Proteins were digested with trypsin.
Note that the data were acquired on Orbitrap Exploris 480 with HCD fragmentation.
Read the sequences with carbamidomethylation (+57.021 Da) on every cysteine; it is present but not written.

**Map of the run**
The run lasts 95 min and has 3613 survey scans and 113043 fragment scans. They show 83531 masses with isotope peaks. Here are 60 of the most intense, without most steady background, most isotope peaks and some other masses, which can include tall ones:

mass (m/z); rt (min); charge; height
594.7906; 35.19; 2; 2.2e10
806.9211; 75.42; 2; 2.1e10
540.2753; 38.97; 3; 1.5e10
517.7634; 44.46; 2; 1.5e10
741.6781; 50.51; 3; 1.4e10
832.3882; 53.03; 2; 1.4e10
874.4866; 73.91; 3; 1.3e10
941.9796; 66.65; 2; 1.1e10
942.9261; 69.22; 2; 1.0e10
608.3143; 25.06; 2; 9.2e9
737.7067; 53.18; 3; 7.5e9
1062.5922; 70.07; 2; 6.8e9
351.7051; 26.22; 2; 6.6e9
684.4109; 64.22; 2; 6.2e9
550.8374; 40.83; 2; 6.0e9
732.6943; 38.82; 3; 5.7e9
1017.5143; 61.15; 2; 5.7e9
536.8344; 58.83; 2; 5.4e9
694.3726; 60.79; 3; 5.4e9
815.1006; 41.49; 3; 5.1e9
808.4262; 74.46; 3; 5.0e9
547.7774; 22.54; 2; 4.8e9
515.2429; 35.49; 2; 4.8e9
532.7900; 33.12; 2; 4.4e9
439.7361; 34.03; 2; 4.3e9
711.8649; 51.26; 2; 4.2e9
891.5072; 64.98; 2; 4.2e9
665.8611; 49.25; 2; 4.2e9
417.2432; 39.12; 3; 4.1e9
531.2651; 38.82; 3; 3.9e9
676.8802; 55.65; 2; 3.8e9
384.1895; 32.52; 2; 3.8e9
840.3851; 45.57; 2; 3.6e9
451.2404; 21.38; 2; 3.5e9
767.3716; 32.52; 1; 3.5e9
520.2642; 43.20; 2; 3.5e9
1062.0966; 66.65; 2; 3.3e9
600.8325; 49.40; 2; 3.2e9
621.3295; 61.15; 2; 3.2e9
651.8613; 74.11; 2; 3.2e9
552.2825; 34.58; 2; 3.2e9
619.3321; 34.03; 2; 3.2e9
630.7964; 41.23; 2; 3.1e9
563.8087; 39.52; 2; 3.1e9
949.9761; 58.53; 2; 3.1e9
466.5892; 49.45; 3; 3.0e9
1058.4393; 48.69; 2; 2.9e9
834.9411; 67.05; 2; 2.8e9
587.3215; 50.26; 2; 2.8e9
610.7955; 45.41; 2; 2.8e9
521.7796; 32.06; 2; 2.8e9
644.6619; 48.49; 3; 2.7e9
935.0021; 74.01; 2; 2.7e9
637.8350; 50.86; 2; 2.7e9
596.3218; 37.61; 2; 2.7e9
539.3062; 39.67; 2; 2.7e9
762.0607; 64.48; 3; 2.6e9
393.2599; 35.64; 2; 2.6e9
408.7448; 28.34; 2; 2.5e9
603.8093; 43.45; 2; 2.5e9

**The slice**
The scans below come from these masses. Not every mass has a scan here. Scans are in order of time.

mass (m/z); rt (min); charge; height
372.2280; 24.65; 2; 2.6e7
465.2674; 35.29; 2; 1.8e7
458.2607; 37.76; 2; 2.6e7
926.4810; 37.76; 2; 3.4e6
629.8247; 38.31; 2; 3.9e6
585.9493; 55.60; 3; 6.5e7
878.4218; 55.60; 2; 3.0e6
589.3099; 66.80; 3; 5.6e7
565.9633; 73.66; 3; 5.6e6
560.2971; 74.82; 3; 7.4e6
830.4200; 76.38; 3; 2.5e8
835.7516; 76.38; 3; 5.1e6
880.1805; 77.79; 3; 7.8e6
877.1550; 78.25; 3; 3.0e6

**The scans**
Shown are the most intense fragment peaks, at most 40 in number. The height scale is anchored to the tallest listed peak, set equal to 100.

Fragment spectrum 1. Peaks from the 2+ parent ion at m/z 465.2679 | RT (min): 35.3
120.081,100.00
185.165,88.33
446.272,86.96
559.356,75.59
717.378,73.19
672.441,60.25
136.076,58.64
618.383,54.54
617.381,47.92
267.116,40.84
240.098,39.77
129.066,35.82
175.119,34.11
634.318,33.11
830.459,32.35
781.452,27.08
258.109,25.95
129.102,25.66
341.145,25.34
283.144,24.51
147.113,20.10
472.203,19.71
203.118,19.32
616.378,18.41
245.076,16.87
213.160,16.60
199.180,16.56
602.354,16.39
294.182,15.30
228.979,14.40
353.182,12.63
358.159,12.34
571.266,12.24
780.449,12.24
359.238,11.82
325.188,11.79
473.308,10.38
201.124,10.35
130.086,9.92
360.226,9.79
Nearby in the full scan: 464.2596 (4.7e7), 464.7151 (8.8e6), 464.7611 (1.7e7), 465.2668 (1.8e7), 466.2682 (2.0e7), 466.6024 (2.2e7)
Annotated peaks: nothing assigned
Candidate: unknown

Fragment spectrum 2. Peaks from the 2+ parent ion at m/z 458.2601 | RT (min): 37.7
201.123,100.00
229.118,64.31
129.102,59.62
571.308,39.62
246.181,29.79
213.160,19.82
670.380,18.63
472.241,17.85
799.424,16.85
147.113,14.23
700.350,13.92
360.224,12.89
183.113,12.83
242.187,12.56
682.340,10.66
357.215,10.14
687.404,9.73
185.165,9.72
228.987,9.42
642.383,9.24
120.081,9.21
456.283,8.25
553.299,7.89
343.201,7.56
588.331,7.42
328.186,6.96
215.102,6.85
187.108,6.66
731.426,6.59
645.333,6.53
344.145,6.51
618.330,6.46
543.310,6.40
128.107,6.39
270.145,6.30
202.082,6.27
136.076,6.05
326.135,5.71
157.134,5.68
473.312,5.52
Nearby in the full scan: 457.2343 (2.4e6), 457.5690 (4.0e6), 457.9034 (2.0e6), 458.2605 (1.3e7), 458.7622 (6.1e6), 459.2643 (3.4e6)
Annotated peaks:
m/z 147.113: y(1)+ +K
m/z 246.181: y(2)+ +V
m/z 360.224: y(3)+ +N
m/z 473.312: y(4)+ +L
m/z 588.331: y(5)+ +D
m/z 213.160: b(2)+ +VL
m/z 328.186: b(3)+ +D
m/z 129.102: y(1)-H2O+
m/z 343.201: y(3)-NH3+
m/z 456.283: y(4)-NH3+
m/z 571.308: y(5)-NH3+
m/z 799.424: y(7)-NH3+
m/z 185.165: a(2)+
m/z 344.145: internal-LDD
Candidate: VLDDLNVK
Confidence in the match: 99%
Alternatives: nothing close

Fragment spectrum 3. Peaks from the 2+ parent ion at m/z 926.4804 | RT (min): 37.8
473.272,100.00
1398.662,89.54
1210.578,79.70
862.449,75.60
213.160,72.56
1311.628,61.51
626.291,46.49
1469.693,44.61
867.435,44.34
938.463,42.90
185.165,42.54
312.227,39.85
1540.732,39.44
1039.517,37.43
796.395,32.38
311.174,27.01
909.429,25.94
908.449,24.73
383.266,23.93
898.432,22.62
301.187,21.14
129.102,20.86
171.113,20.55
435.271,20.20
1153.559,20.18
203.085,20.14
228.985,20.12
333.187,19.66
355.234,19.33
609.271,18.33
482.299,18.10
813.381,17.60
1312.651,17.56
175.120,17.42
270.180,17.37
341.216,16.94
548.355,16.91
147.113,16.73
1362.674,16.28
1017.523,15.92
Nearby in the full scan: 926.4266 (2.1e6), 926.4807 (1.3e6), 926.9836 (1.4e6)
Annotated peaks:
m/z 175.120: y(1)+ +R
m/z 333.187: y(3)+ +SA
m/z 796.395: y(8)+
m/z 867.435: y(9)+ +A
m/z 938.463: y(10)+ +A
m/z 1039.517: y(11)+ +T
m/z 1153.559: y(12)+ +N
m/z 1210.578: y(13)+ +G
m/z 1311.628: y(14)+ +T
m/z 1398.662: y(15)+ +S
m/z 1469.693: y(16)+ +A
m/z 1540.732: y(17)+ +A
m/z 213.160: b(2)+ +IV
m/z 312.227: b(3)+ +V
m/z 383.266: b(4)+ +A
m/z 185.165: a(2)+
m/z 171.113: internal-VA
m/z 270.180: internal-VVA
m/z 341.216: internal-VVAA
Candidate: IVVAASTGNTAASAAAYSAR
Confidence in the match: 99%
Alternatives: nothing close

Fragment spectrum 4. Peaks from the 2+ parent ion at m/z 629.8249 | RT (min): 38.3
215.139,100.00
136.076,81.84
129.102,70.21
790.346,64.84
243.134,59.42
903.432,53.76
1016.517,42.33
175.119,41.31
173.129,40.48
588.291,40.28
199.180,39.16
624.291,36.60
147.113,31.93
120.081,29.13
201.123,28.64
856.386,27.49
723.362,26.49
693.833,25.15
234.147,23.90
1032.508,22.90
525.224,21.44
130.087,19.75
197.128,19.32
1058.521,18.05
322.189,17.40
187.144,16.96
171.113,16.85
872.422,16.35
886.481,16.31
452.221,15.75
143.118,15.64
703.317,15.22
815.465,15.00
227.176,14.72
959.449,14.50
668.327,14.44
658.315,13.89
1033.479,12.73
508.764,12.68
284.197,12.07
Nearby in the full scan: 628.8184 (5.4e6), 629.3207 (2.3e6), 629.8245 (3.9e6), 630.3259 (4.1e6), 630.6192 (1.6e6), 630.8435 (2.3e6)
Annotated peaks:
m/z 175.119: y(1)+ +R
m/z 322.189: y(2)+ +F
m/z 588.291: y(4)+ +HE
m/z 703.317: y(5)+ +D
m/z 790.346: y(6)+ +S
m/z 903.432: y(7)+ +L
m/z 452.221: y(7)++
m/z 1016.517: y(8)+ +L
m/z 508.764: y(8)++
m/z 243.134: b(2)+ +EI
m/z 215.139: a(2)+
m/z 173.129: internal-LS-CO
m/z 199.180: internal-IL-CO
m/z 201.123: internal-LS
m/z 227.176: internal-IL
m/z 120.081: immonium F
Candidate: EILLSDHEFR
Confidence in the match: 99%
Alternatives: nothing close

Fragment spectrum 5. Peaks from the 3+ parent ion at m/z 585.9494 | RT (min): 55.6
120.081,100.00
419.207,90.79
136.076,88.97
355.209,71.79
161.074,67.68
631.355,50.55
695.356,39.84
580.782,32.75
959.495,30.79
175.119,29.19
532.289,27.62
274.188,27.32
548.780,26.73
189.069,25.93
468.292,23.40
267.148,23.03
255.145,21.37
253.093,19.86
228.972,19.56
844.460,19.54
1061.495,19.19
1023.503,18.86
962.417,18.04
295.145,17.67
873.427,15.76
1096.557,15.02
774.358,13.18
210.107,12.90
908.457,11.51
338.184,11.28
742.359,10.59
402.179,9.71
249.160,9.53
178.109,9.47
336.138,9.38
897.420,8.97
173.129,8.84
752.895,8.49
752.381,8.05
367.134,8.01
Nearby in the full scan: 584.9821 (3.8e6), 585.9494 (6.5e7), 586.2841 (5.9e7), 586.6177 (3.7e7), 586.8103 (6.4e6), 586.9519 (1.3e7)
Annotated peaks:
m/z 175.119: y(1)+ +R
m/z 419.207: y(3)+ +PM[Oxidation]
m/z 210.107: y(3)++
m/z 532.289: y(4)+ +I
m/z 695.356: y(5)+ +Y
m/z 908.457: y(7)+ +NV
m/z 1023.503: y(8)+ +D
m/z 580.782: y(9)++ +H
m/z 189.069: b(2)+ +GM
m/z 336.138: b(3)+ +F
m/z 962.417: b(8)+
m/z 1061.495: b(9)+ +V
m/z 355.209: y(3)-CH4SO+
m/z 402.179: y(3)-NH3+
m/z 178.109: y(3)-CH4SO++
m/z 468.292: y(4)-CH4SO+
m/z 631.355: y(5)-CH4SO+
m/z 959.495: y(8)-CH4SO+
m/z 1096.557: y(9)-CH4SO+
m/z 548.780: y(9)-CH4SO++
m/z 161.074: a(2)+
m/z 253.093: internal-HD
m/z 267.148: internal-FF-CO
m/z 295.145: internal-FF
m/z 367.134: internal-HDN
m/z 120.081: immonium F
m/z 136.076: immonium Y
Candidate: GMFFIHDNVYIPM[Oxidation]R
Confidence in the match: 99%
Alternatives: nothing close

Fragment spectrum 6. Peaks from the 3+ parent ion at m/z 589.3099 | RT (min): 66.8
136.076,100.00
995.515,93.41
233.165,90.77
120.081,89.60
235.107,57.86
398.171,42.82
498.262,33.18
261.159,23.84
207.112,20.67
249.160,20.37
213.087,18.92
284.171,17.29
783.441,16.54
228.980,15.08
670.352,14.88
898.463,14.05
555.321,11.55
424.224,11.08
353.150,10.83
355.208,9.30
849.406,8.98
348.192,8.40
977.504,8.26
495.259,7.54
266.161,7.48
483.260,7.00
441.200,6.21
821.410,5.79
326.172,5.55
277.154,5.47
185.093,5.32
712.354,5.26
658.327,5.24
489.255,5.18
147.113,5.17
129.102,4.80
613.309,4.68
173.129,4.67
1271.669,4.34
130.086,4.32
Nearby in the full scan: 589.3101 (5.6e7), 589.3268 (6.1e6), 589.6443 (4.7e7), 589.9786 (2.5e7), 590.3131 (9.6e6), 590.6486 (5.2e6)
Annotated peaks:
m/z 147.113: y(1)+ +K
m/z 284.171: y(2)+ +H
m/z 355.208: y(3)+ +A
m/z 555.321: y(5)+ +SL
m/z 670.352: y(6)+ +D
m/z 783.441: y(7)+ +I
m/z 898.463: y(8)+ +D
m/z 995.515: y(9)+ +P
m/z 498.262: y(9)++
m/z 1271.669: y(11)+ +YI
m/z 261.159: b(2)+ +FI
m/z 424.224: b(3)+ +Y
m/z 495.259: b(4)+ +A
m/z 658.327: b(5)+ +Y
m/z 129.102: y(1)-H2O+
m/z 130.086: y(1)-NH3+
m/z 266.161: y(2)-H2O+
m/z 977.504: y(9)-H2O+
m/z 489.255: y(9)-H2O++
m/z 233.165: a(2)+
m/z 185.093: internal-PD-CO
m/z 207.112: internal-YA-CO
m/z 213.087: internal-PD
m/z 235.107: internal-YA
m/z 249.160: internal-IY-CO
m/z 277.154: internal-IY
m/z 326.172: internal-IPD
m/z 348.192: internal-IYA
m/z 398.171: internal-YAY
m/z 441.200: internal-PDID
m/z 120.081: immonium F
m/z 136.076: immonium Y
Candidate: FIYAYIPDIDSLAHK
Confidence in the match: 99%
Alternatives: nothing close

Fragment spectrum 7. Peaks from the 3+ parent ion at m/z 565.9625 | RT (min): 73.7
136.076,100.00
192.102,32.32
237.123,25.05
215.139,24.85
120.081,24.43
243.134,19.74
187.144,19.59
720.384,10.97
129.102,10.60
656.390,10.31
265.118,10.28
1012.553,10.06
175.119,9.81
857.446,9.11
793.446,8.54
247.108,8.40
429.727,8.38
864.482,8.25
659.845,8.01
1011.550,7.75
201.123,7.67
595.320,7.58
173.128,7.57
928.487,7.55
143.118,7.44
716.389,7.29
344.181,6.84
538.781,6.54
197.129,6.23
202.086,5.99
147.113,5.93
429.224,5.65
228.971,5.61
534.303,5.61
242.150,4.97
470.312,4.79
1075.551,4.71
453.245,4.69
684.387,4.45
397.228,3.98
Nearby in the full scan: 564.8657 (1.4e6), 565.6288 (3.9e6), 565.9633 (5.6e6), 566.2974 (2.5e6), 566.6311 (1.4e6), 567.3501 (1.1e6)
Annotated peaks:
m/z 175.119: y(1)+ +R
m/z 534.303: y(4)+ +LM[Oxidation]V
m/z 720.384: y(5)+ +W
m/z 857.446: y(6)+ +H
m/z 429.224: y(6)++
m/z 928.487: y(7)+ +A
m/z 1075.551: y(8)+ +F
m/z 265.118: b(2)+ +YT
m/z 656.390: y(5)-CH4SO+
m/z 793.446: y(6)-CH4SO+
m/z 397.228: y(6)-CH4SO++
m/z 864.482: y(7)-CH4SO+
m/z 1011.550: y(8)-CH4SO+
m/z 247.108: b(2)-H2O+
m/z 237.123: a(2)+
m/z 187.144: internal-TL-CO
m/z 197.129: internal-TL-H2O
m/z 215.139: internal-TL
m/z 243.134: internal-LE
m/z 344.181: internal-TLE
m/z 120.081: immonium F
m/z 136.076: immonium Y
m/z 429.727: y(6)++ isotope
m/z 1012.553: y(8)-CH4SO+ isotope
Candidate: YTLEIFAHWLM[Oxidation]VR via the M+1 peak
Confidence in the match: 98%
Alternatives: nothing close

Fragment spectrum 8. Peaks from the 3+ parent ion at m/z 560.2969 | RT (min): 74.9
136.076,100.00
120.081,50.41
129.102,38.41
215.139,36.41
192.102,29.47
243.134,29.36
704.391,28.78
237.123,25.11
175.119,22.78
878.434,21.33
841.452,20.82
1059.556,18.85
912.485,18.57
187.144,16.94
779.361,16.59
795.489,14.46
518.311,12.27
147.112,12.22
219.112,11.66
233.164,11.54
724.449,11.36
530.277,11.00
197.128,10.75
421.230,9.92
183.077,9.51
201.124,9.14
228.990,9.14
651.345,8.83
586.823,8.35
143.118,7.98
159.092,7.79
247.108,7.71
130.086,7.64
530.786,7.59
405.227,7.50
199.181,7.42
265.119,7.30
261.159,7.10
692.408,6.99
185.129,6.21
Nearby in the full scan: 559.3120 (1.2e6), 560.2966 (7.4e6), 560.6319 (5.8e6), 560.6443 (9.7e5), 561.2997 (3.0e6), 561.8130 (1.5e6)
Annotated peaks:
m/z 175.119: y(1)+ +R
m/z 405.227: y(3)+ +MV
m/z 518.311: y(4)+ +L
m/z 704.391: y(5)+ +W
m/z 841.452: y(6)+ +H
m/z 421.230: y(6)++
m/z 912.485: y(7)+ +A
m/z 1059.556: y(8)+ +F
m/z 530.277: y(8)++
m/z 586.823: y(9)++ +I
m/z 651.345: y(10)++ +E
m/z 265.119: b(2)+ +YT
m/z 247.108: b(2)-H2O+
m/z 237.123: a(2)+
m/z 187.144: internal-TL-CO
m/z 197.128: internal-TL-H2O
m/z 215.139: internal-TL
m/z 219.112: internal-FA
m/z 233.164: internal-IF-CO
m/z 243.134: internal-LE
m/z 261.159: internal-IF
m/z 120.081: immonium F
m/z 136.076: immonium Y
m/z 159.092: immonium W
Candidate: YTLEIFAHWLMVR
Confidence in the match: 99%
Alternatives: nothing close

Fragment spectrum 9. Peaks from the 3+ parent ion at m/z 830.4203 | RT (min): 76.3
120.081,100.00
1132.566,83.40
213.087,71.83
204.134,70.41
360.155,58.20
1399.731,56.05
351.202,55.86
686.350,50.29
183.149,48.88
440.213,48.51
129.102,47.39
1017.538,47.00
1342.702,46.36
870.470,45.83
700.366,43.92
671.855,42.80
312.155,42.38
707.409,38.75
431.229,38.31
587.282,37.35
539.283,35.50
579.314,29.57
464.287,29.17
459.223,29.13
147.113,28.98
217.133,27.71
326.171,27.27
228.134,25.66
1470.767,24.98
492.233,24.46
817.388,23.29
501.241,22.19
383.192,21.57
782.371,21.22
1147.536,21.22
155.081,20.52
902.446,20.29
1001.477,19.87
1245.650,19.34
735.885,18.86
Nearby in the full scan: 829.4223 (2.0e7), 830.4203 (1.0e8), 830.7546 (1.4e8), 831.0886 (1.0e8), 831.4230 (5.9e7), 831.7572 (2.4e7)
Annotated peaks: nothing assigned
Candidate: unknown

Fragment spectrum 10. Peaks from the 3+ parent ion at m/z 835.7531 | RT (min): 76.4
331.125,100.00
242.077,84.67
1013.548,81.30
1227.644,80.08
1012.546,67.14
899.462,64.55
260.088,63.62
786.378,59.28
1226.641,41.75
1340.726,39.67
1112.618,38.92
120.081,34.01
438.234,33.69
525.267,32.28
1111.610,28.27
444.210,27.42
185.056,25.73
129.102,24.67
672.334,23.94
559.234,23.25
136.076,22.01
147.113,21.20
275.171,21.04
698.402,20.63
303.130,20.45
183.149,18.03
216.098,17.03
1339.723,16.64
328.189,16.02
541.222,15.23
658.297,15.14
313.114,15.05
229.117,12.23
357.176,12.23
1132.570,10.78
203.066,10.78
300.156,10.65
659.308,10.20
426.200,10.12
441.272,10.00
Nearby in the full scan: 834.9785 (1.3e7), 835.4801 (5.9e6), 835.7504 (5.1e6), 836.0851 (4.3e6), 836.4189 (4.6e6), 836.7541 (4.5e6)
Annotated peaks: nothing assigned
Candidate: unassigned

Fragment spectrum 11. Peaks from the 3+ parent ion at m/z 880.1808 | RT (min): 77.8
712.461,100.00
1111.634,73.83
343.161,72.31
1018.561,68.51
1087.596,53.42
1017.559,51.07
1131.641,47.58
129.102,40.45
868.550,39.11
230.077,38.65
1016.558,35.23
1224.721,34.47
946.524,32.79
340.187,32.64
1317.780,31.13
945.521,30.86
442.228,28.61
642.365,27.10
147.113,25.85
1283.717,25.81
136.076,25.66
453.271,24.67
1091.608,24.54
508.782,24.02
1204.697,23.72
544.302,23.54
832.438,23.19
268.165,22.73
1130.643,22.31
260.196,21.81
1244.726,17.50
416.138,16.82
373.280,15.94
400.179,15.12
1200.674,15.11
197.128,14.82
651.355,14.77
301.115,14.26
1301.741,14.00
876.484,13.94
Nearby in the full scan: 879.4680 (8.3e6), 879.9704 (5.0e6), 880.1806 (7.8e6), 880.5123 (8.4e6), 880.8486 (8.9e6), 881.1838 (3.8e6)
Annotated peaks: nothing assigned
Candidate: unknown

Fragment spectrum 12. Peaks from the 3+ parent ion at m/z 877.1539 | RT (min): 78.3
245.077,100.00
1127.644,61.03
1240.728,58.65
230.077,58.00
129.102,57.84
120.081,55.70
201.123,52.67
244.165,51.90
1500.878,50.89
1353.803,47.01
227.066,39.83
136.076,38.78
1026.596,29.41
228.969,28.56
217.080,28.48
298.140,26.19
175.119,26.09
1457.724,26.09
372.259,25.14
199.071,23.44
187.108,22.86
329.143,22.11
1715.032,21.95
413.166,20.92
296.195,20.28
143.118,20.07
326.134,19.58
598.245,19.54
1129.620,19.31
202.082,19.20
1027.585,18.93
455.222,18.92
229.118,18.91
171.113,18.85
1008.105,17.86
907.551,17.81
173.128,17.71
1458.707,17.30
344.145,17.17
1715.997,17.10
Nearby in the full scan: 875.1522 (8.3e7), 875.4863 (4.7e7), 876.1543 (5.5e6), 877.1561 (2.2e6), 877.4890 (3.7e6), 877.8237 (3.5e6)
Annotated peaks:
m/z 244.165: y(2)+ +PK
m/z 372.259: y(3)+ +K
m/z 1026.596: y(9)+
m/z 1127.644: y(10)+ +T
m/z 1240.728: y(11)+ +L
m/z 1353.803: y(12)+ +L
m/z 1500.878: y(13)+ +F
m/z 1715.032: y(15)+ +TL
m/z 907.551: y(16)++ +V
m/z 129.102: y(1)-H2O+
m/z 227.066: b(2)-NH3+
m/z 326.134: b(3)-NH3+
m/z 413.166: b(4)-NH3+
m/z 598.245: b(6)-H2O+
m/z 173.128: internal-TV-CO
m/z 187.108: internal-VS
m/z 201.123: internal-TV
m/z 120.081: immonium F
Candidate: ENVSDATVVTLFLLTNANELLKPK
Confidence in the match: 90%
Alternatives: nothing close

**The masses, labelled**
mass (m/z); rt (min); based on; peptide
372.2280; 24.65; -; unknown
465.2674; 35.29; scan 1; unknown
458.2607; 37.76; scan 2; VLDDLNVK
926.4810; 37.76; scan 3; IVVAASTGNTAASAAAYSAR
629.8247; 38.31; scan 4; EILLSDHEFR
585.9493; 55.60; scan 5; GMFFIHDNVYIPM[Oxidation]R
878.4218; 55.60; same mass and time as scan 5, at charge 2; GMFFIHDNVYIPM[Oxidation]R
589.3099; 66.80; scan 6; FIYAYIPDIDSLAHK
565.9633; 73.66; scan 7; YTLEIFAHWLM[Oxidation]VR via the M+1 peak
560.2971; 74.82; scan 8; YTLEIFAHWLMVR
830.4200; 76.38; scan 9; unknown
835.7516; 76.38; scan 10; unknown
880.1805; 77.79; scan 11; unknown
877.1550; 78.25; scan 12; ENVSDATVVTLFLLTNANELLKPK